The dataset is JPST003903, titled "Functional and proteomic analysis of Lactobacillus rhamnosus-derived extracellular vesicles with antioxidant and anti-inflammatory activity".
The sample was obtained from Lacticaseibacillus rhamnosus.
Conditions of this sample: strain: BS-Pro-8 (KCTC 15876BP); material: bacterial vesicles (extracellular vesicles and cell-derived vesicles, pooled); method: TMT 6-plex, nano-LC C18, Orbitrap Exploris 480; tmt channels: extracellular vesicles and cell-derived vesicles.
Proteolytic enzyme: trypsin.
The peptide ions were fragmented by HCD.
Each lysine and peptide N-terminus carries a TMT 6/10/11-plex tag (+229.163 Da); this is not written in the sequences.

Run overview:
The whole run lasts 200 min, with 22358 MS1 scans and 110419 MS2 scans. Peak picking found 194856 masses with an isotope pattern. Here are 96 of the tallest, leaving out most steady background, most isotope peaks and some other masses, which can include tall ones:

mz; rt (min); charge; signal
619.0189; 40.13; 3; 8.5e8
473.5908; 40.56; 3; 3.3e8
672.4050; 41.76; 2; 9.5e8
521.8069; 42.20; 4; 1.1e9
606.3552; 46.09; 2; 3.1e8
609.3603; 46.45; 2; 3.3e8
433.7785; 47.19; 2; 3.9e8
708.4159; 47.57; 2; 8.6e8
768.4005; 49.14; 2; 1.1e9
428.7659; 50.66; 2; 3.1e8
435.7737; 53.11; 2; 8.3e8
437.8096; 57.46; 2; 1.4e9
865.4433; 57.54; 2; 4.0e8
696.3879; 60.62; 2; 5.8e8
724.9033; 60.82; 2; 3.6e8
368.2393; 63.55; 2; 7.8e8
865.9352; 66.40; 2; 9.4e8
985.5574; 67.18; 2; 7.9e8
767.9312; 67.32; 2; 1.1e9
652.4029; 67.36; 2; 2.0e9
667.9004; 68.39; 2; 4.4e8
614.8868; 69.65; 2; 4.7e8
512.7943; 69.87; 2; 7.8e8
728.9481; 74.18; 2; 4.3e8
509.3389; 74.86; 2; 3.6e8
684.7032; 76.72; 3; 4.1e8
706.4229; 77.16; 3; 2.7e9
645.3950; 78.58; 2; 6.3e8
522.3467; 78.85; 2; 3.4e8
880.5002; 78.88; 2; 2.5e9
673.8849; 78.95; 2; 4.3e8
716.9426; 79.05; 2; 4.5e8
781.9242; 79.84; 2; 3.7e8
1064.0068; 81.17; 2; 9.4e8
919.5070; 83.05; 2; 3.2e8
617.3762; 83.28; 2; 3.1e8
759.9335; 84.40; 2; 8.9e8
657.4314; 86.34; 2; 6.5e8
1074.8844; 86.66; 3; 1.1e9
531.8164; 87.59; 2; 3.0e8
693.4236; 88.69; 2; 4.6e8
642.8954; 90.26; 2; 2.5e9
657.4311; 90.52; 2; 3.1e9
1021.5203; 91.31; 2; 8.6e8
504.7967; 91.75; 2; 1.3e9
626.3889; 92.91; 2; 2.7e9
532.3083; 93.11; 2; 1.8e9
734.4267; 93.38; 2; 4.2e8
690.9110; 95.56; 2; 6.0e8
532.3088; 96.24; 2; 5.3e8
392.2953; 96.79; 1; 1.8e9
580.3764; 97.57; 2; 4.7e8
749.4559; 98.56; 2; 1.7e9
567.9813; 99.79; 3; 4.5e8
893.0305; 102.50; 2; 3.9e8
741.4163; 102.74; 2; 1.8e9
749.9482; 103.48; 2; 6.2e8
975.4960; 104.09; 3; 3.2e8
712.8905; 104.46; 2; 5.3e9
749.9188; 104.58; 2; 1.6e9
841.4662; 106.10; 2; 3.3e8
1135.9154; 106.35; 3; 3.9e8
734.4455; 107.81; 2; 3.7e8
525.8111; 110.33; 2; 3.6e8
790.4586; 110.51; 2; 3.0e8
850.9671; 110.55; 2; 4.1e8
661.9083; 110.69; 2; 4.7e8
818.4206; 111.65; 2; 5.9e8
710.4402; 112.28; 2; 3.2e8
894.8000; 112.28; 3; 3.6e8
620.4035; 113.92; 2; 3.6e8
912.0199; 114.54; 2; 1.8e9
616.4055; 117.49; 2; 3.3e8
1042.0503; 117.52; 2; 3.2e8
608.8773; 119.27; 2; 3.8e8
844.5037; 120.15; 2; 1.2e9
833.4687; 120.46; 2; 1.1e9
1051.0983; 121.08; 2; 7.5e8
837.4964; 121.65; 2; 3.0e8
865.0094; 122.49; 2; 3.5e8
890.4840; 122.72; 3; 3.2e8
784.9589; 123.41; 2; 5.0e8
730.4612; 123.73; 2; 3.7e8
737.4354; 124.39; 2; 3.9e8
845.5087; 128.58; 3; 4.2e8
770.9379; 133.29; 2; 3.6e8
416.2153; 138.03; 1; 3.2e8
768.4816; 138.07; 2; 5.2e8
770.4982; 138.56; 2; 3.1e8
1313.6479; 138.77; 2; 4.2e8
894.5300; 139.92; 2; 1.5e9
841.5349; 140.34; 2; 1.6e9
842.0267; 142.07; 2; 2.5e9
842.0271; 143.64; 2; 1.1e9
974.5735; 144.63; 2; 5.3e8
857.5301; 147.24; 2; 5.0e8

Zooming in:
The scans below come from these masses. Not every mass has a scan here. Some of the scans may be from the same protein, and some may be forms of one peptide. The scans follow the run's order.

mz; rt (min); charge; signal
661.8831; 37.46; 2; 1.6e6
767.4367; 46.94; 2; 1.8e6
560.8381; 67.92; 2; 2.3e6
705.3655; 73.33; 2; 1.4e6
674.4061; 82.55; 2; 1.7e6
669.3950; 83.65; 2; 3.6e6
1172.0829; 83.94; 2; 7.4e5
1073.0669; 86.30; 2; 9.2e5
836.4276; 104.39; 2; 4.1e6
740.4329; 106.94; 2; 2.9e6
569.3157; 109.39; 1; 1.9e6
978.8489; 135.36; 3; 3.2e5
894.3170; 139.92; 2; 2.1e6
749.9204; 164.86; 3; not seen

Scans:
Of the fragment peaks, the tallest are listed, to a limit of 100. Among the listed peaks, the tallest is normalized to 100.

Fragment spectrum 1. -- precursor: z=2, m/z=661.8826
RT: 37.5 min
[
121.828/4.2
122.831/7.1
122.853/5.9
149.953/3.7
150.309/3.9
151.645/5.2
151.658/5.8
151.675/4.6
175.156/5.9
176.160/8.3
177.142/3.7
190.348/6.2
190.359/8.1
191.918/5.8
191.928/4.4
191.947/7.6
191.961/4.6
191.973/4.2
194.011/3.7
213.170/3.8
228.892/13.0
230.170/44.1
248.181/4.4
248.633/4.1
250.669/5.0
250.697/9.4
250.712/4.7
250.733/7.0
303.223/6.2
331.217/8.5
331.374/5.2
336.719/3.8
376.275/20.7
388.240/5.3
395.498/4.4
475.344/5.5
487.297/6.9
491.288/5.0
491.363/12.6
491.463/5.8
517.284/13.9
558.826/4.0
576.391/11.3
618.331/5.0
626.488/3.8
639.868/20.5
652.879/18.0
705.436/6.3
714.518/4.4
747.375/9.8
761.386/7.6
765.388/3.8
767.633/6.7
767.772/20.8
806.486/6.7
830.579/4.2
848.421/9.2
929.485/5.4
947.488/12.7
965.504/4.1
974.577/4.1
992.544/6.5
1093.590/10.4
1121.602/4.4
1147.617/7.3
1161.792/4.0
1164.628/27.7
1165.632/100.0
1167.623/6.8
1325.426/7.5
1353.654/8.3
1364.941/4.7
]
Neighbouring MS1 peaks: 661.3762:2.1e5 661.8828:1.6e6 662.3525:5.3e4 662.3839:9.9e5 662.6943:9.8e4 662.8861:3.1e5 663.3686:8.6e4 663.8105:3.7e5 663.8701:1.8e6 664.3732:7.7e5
Shortlist:
1. TGETETVK (0.99)
Source protein: Penicillin-binding protein (E6L36_11000, A0AB74IE94)
Peak labels: 230.170 -> intact tag | 303.223 -> a1 | 331.217 -> b1 | 376.275 -> y1 | 388.240 -> b2 | 475.344 -> y2 | 517.284 -> b3 | 576.391 -> y3 | 618.331 -> b4 | 652.879 -> precursor-18^2 | 705.436 -> y4 | 747.375 -> b5 | 806.486 -> y5 | 848.421 -> b6 | 929.485 -> b7-18 | 947.488 -> b7 | 992.544 -> y7

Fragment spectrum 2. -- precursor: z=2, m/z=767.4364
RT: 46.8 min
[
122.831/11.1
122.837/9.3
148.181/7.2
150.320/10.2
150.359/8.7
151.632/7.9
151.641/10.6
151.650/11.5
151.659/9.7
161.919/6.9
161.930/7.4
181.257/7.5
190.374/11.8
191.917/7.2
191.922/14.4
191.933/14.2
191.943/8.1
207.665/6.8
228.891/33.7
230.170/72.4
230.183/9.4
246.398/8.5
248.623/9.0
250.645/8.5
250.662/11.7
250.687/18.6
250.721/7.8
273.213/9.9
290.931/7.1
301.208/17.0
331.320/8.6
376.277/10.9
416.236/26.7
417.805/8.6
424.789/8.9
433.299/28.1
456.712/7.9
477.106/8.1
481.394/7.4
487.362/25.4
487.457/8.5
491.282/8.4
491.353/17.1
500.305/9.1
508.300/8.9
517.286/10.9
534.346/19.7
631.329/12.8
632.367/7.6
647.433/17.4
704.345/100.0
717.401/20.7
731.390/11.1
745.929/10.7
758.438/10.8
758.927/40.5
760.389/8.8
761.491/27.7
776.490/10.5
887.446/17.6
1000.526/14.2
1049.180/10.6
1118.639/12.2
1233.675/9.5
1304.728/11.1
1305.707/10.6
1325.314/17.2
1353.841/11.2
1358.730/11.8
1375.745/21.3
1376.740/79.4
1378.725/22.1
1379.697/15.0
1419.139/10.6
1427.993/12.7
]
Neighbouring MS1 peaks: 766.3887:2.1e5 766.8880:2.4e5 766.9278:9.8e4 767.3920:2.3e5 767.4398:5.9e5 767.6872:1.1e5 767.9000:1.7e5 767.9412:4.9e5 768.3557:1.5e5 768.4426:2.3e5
Shortlist:
1. ADTNQQLTGK (0.99)
Source protein: Penicillin-binding protein (E6L36_11000, A0AB74IE94)
Peak labels: 230.170 -> intact tag | 273.213 -> a1 | 301.208 -> b1 | 376.277 -> y1 | 416.236 -> b2 | 433.299 -> y2 | 517.286 -> b3 | 534.346 -> y3 | 631.329 -> b4 | 647.433 -> y4 | 758.438 -> precursor-18^2 | 758.927 -> precursor-17^2 | 887.446 -> b6 | 1000.526 -> b7 | 1118.639 -> y8 | 1233.675 -> y9

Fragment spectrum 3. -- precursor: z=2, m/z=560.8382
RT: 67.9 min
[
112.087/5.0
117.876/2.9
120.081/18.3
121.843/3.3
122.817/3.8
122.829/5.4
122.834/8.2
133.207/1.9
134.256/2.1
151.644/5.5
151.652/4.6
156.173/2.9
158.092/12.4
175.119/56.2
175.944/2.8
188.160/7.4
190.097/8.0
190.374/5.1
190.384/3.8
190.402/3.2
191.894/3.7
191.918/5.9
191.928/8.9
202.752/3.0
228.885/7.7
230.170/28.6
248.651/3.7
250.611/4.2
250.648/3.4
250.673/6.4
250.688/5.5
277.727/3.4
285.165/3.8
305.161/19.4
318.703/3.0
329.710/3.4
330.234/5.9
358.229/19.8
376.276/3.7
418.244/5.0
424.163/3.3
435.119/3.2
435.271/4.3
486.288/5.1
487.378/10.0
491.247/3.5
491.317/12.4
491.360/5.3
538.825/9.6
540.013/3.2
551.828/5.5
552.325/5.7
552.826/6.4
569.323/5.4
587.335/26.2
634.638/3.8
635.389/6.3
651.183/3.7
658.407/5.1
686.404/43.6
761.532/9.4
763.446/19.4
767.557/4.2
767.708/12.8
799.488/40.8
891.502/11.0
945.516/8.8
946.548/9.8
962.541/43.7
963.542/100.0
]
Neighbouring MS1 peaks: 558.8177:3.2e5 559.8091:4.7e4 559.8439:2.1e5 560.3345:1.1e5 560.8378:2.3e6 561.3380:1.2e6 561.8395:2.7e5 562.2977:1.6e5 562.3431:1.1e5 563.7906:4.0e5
Shortlist:
1. QQTVLFR (0.80)
Source protein: Penicillin-binding protein (E6L36_11000, A0AB74IE94), if the peptide is right
Peak labels: 112.087 -> immonium R-17 | 120.081 -> immonium F | 158.092 -> y1-17 | 175.119 -> y1 | 230.170 -> intact tag | 305.161 -> y2-17 | 330.234 -> a1 | 358.229 -> b1 | 418.244 -> y3-17 | 435.271 -> y3 | 486.288 -> b2 | 551.828 -> precursor-18^2 | 552.325 -> precursor-17^2 | 552.826 -> precursor-17^2 13C | 569.323 -> b3-18 | 587.335 -> b3 | 635.389 -> y5 | 658.407 -> a4 | 686.404 -> b4 | 763.446 -> y6 | 799.488 -> b5 | 946.548 -> b6

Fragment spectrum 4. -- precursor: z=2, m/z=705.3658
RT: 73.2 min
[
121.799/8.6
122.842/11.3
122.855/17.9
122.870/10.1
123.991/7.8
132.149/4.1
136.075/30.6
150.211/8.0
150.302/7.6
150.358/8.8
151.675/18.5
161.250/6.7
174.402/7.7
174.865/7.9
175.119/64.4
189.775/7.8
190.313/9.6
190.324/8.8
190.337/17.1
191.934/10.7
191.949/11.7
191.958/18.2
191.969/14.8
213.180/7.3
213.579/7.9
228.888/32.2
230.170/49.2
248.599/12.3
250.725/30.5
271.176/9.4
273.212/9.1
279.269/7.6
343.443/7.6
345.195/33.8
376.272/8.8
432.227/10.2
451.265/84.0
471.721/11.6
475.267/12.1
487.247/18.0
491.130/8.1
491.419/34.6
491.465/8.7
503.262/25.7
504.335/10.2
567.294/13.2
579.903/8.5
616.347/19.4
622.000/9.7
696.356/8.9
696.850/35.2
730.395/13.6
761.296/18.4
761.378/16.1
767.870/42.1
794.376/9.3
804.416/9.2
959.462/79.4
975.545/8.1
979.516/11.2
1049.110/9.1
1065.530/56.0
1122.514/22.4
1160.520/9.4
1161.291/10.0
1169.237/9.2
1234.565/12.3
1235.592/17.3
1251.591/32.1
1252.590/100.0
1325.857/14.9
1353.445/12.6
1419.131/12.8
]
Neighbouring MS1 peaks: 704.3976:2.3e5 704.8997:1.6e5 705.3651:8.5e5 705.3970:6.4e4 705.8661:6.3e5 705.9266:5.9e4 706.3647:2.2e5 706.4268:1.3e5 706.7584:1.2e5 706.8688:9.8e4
Shortlist:
1. DSALNNDYLR (0.99)
Source protein: Penicillin-binding protein (E6L36_11000, A0AB74IE94)
Peak labels: 136.075 -> immonium Y | 175.119 -> y1 | 230.170 -> intact tag | 271.176 -> y2-17 | 345.195 -> b1 | 432.227 -> b2 | 451.265 -> y3 | 475.267 -> a3 | 503.262 -> b3 | 616.347 -> b4 | 696.356 -> precursor-18^2 | 696.850 -> precursor-17^2 | 730.395 -> b5 | 794.376 -> y6 | 959.462 -> b7 | 1065.530 -> y9 | 1122.514 -> b8 | 1235.592 -> b9

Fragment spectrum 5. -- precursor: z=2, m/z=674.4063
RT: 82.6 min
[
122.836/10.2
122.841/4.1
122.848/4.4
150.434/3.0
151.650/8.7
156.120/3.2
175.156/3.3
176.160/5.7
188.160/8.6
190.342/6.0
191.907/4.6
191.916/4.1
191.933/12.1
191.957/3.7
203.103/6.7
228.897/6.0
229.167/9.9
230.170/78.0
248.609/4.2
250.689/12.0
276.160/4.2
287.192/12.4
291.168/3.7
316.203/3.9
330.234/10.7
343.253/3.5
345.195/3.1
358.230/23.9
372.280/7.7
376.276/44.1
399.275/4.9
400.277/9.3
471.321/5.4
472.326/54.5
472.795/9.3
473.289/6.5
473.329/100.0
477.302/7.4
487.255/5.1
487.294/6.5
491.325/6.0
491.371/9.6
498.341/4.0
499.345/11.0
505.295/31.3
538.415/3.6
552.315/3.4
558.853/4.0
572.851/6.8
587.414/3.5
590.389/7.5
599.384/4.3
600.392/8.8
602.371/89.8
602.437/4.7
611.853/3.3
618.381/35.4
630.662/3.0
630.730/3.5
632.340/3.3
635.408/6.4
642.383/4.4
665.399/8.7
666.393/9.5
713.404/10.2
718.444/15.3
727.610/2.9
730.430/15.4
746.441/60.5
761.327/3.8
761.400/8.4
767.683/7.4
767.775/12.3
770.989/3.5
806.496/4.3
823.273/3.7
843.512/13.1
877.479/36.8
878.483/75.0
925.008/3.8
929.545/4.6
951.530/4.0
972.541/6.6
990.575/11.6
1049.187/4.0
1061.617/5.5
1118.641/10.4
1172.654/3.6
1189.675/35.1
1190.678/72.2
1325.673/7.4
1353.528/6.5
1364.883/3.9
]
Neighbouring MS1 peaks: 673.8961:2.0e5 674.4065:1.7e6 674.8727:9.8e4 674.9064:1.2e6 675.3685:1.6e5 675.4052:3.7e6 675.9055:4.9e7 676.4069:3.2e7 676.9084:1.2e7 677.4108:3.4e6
Shortlist:
1. GAFLQPEK (0.99)
Source protein: Penicillin-binding protein (E6L36_11000, A0AB74IE94)
Peak labels: 230.170 -> intact tag | 287.192 -> b1 | 330.234 -> a2 | 358.230 -> b2 | 376.276 -> y1 | 477.302 -> a3 | 505.295 -> b3 | 590.389 -> a4 | 602.371 -> y3 | 618.381 -> b4 | 665.399 -> precursor-18^2 | 713.404 -> y4-17 | 718.444 -> a5 | 730.430 -> y4 | 746.441 -> b5 | 843.512 -> y5 | 972.541 -> b7 | 990.575 -> y6 | 1061.617 -> y7

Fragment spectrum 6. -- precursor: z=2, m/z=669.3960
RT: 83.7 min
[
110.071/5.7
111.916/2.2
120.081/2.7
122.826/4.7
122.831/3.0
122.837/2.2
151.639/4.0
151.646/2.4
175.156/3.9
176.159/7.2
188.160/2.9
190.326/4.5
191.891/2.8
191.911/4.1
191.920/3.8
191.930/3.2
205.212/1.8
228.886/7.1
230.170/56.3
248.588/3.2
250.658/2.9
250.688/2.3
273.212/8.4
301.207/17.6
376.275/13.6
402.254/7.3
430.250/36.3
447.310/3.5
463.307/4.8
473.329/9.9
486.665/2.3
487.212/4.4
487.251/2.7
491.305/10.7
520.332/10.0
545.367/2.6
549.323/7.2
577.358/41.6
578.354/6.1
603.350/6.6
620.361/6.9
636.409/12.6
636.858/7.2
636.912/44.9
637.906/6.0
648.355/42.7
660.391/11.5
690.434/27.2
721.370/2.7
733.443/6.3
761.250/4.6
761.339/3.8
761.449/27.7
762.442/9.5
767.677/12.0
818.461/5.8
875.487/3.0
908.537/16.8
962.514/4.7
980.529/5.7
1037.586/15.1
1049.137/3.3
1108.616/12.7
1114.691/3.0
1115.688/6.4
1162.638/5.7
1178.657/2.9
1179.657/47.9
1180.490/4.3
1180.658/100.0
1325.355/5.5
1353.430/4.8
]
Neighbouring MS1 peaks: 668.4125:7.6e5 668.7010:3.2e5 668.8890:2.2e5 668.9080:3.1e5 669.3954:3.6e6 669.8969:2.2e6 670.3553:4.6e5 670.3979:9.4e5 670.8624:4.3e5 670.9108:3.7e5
Shortlist:
1. AEFAIGGSK (0.99)
Source protein: Penicillin-binding protein (E6L36_11000, A0AB74IE94)
Peak labels: 120.081 -> immonium F | 230.170 -> intact tag | 273.212 -> a1 | 301.207 -> b1 | 376.275 -> y1 | 402.254 -> a2 | 430.250 -> b2 | 463.307 -> y2 | 520.332 -> y3 | 549.323 -> a3 | 620.361 -> a4 | 648.355 -> b4 | 660.391 -> precursor-18^2 | 690.434 -> y5 | 818.461 -> b6 | 875.487 -> b7 | 908.537 -> y7 | 962.514 -> b8 | 1037.586 -> y8

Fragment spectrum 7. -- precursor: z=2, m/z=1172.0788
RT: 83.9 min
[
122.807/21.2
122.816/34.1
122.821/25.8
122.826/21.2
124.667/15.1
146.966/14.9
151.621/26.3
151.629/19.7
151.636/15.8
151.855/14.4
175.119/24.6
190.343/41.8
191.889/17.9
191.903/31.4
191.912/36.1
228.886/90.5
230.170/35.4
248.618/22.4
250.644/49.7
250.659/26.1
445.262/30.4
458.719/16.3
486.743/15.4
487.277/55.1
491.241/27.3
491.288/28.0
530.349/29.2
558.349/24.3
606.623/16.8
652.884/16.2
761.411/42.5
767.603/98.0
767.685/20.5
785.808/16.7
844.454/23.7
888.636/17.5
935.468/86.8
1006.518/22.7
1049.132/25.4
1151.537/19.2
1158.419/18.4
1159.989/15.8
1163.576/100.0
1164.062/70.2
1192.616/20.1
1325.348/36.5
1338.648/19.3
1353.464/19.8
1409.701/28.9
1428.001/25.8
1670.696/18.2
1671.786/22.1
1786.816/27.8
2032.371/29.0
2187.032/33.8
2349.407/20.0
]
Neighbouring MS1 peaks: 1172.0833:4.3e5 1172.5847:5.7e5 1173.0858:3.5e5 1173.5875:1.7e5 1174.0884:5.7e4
Shortlist:
1. TNLGNNYSVTDYGGQIQNR (0.80)
Source protein: Penicillin-binding protein (E6L36_11000, A0AB74IE94), if the peptide is right
Peak labels: 175.119 -> y1 | 230.170 -> intact tag | 445.262 -> b2 | 530.349 -> a3 | 558.349 -> b3 | 935.468 -> y8 | 1006.518 -> b7 | 1151.537 -> y10 | 1163.576 -> precursor-17^2 | 1192.616 -> b9

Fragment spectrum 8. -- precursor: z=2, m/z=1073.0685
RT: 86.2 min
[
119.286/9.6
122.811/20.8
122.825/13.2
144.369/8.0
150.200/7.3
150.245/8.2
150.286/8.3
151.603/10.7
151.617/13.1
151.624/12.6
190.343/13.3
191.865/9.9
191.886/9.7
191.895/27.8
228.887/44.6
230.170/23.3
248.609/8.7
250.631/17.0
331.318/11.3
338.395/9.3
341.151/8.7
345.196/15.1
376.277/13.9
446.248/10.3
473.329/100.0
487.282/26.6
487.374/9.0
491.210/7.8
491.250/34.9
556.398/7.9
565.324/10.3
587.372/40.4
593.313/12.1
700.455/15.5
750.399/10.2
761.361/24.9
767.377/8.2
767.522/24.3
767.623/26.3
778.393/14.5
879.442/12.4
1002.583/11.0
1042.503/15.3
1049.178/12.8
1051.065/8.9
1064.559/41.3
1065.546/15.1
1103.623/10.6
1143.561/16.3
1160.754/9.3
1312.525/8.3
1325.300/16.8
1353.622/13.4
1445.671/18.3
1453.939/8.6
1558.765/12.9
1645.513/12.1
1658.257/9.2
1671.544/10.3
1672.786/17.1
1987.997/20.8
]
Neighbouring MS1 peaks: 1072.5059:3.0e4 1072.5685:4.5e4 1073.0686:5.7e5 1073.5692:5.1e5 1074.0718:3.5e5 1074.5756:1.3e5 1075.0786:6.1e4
Shortlist:
1. DTFGQTYTSSQINPK (0.99)
Source protein: Penicillin-binding protein (E6L36_11000, A0AB74IE94)
Peak labels: 230.170 -> intact tag | 345.196 -> b1 | 376.277 -> y1 | 446.248 -> b2 | 473.329 -> y2 | 565.324 -> a3 | 587.372 -> y3 | 593.313 -> b3 | 700.455 -> y4 | 750.399 -> a5 | 761.361 -> b5-17 | 778.393 -> b5 | 879.442 -> b6 | 1002.583 -> y7 | 1042.503 -> b7 | 1064.559 -> precursor-17^2 | 1103.623 -> y8 | 1143.561 -> b8 | 1445.671 -> b11 | 1558.765 -> b12 | 1672.786 -> b13

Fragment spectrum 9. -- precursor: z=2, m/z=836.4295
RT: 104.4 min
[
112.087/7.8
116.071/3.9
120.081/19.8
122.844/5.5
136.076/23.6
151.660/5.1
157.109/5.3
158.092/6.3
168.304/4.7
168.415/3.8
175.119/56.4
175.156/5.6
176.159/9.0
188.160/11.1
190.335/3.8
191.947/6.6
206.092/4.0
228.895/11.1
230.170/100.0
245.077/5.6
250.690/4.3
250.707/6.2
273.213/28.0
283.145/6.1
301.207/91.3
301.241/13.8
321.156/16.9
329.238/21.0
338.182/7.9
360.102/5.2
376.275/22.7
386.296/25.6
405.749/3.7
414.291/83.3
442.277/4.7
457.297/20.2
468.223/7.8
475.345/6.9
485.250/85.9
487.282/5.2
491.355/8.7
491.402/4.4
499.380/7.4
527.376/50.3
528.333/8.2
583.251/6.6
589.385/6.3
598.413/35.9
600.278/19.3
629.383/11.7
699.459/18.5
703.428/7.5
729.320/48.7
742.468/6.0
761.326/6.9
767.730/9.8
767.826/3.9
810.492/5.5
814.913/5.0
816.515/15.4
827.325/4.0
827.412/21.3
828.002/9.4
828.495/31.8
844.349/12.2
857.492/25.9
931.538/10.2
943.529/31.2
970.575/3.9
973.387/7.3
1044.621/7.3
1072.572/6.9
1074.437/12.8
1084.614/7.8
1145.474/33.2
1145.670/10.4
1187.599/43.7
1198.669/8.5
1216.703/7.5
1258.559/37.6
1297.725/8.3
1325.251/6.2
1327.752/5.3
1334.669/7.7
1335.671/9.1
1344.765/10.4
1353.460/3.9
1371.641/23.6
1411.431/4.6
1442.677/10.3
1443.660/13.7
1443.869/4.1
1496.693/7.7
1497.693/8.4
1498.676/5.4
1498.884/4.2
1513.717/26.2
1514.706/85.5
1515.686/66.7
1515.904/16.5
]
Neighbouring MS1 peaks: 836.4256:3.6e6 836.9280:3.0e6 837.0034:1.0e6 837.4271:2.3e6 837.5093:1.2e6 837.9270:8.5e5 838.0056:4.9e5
Shortlist:
1. AIIATEDEDFYR (0.99)
Source protein: Penicillin-binding protein (E6L36_11000, A0AB74IE94)
Peak labels: 112.087 -> immonium R-17 | 120.081 -> immonium F | 136.076 -> immonium Y | 157.109 -> y1-18 | 158.092 -> y1-17 | 175.119 -> y1 | 230.170 -> intact tag | 245.077 -> int(ED) | 273.213 -> a1 | 301.207 -> b1 | 321.156 -> y2-17 | 338.182 -> y2 | 360.102 -> int(DED) | 386.296 -> a2 | 414.291 -> b2 | 468.223 -> y3-17 | 485.250 -> y3 | 499.380 -> a3 | 527.376 -> b3 | 583.251 -> y4-17 | 598.413 -> b4 | 600.278 -> y4 | 699.459 -> b5 | 729.320 -> y5 | 810.492 -> b6-18 | 827.325 -> y6-17 | 827.412 -> precursor-18^2 | 828.495 -> b6 | 844.349 -> y6 | 943.529 -> b7 | 973.387 -> y7 | 1072.572 -> b8 | 1074.437 -> y8 | 1145.474 -> y9 | 1187.599 -> b9 | 1258.559 -> y10 | 1334.669 -> b10 | 1335.671 -> b10 13C | 1371.641 -> y11
Probably mixed in: VQATLDLNNVK, 2+, precursor 837.01. Ions: 376.275 -> y1 | 457.297 -> b2 | 475.345 -> y2 | 528.333 -> b3 | 589.385 -> y3 | 629.383 -> b4 | 703.428 -> y4 | 742.468 -> b5 | 816.515 -> y5 | 857.492 -> b6 | 931.538 -> y6 | 970.575 -> b7 | 1044.621 -> y7 | 1084.614 -> b8 | 1145.670 -> y8 | 1198.669 -> b9 | 1216.703 -> y9 | 1297.725 -> b10 | 1344.765 -> y10

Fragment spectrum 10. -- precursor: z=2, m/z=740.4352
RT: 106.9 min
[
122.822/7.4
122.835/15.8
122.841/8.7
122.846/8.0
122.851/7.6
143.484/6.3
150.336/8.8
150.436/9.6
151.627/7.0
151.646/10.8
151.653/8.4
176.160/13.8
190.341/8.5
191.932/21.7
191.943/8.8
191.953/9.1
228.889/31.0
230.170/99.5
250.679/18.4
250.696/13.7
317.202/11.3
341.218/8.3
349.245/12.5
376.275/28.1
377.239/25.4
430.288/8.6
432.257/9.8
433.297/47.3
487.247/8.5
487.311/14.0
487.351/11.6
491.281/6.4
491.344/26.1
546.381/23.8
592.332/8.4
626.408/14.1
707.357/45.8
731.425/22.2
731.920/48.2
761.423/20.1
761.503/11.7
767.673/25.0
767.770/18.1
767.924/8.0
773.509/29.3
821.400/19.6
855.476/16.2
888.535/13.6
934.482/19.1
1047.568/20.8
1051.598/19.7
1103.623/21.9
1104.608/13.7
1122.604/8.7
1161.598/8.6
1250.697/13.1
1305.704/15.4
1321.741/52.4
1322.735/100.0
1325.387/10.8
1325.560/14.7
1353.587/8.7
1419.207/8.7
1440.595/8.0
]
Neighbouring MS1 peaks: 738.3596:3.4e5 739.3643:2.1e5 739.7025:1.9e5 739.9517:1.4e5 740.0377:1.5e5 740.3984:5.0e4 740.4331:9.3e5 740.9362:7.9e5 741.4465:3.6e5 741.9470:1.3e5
Shortlist:
1. FNTDNLIGK (0.99)
Source protein: Penicillin-binding protein (E6L36_11000, A0AB74IE94)
Peak labels: 230.170 -> intact tag | 341.218 -> int(NLI) | 349.245 -> a1 | 376.275 -> y1 | 377.239 -> b1 | 433.297 -> y2 | 491.281 -> b2 | 546.381 -> y3 | 592.332 -> b3 | 707.357 -> b4 | 731.425 -> precursor-18^2 | 731.920 -> precursor-17^2 | 773.509 -> y5 | 821.400 -> b5 | 888.535 -> y6 | 934.482 -> b6 | 1047.568 -> b7 | 1103.623 -> y8

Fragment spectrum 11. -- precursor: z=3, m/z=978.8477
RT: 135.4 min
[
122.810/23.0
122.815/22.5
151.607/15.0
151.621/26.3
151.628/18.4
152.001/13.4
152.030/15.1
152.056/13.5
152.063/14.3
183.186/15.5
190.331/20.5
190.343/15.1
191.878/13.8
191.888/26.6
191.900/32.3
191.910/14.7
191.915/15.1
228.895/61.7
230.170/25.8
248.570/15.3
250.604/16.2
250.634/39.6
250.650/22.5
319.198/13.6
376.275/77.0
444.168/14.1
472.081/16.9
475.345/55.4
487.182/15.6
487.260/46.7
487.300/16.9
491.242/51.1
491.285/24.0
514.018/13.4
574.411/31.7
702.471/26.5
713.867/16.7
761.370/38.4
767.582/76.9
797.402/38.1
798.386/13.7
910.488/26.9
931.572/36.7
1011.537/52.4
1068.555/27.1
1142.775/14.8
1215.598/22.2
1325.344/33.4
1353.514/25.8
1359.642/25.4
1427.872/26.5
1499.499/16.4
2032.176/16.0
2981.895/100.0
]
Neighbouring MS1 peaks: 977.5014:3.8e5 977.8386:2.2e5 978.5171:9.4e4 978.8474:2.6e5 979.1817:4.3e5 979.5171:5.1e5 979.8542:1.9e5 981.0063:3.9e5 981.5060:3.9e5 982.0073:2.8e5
Shortlist:
1. AFFSDLTGM(ox)GSQTGGSTLTQQVVK (0.90)
Source protein: Penicillin-binding protein (E6L36_11000, A0AB74IE94)
Peak labels: 230.170 -> intact tag | 376.275 -> y1 | 475.345 -> y2 | 574.411 -> y3 | 702.471 -> y4 | 797.402 -> b5 | 910.488 -> b6 | 931.572 -> y6 | 1011.537 -> b7 | 1068.555 -> b8 | 1215.598 -> b9 | 1359.642 -> b11

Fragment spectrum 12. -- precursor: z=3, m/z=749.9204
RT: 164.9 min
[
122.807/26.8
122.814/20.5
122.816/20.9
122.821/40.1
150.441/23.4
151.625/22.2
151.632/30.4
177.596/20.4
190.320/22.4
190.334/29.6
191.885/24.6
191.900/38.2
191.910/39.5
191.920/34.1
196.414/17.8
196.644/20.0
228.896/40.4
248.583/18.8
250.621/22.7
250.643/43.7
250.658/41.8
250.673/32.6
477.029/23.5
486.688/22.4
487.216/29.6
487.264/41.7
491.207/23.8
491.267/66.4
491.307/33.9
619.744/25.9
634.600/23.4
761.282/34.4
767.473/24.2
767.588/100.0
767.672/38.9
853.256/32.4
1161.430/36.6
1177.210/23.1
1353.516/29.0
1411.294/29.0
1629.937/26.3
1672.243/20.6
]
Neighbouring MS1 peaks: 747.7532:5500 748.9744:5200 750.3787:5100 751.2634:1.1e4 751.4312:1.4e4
Shortlist: unidentified

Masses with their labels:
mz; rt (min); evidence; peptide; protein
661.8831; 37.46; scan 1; TGETETVK; Penicillin-binding protein (A0AB74IE94)
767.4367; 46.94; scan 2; ADTNQQLTGK; Penicillin-binding protein (A0AB74IE94)
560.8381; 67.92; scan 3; QQTVLFR (uncertain); Penicillin-binding protein (A0AB74IE94), if the peptide is right
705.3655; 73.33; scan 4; DSALNNDYLR; Penicillin-binding protein (A0AB74IE94)
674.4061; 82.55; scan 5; GAFLQPEK; Penicillin-binding protein (A0AB74IE94)
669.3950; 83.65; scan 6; AEFAIGGSK; Penicillin-binding protein (A0AB74IE94)
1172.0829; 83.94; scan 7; TNLGNNYSVTDYGGQIQNR (uncertain); Penicillin-binding protein (A0AB74IE94), if the peptide is right
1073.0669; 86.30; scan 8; DTFGQTYTSSQINPK; Penicillin-binding protein (A0AB74IE94)
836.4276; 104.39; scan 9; AIIATEDEDFYR; Penicillin-binding protein (A0AB74IE94)
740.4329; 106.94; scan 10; FNTDNLIGK; Penicillin-binding protein (A0AB74IE94)
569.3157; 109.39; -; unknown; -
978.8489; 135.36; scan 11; AFFSDLTGM(ox)GSQTGGSTLTQQVVK; Penicillin-binding protein (A0AB74IE94)
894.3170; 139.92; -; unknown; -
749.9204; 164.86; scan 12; unknown; -

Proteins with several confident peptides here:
- Scans 1, 2, 4, 5, 6, 8, 9, 10 and 11: 9 peptides of Penicillin-binding protein (E6L36_11000, A0AB74IE94). These scans cover residues 31-40, 140-151, 163-186, 321-328, 369-378, 412-434, 655-663 and 782-790 of its 914 residues. Scans 3 and 7 may belong here too.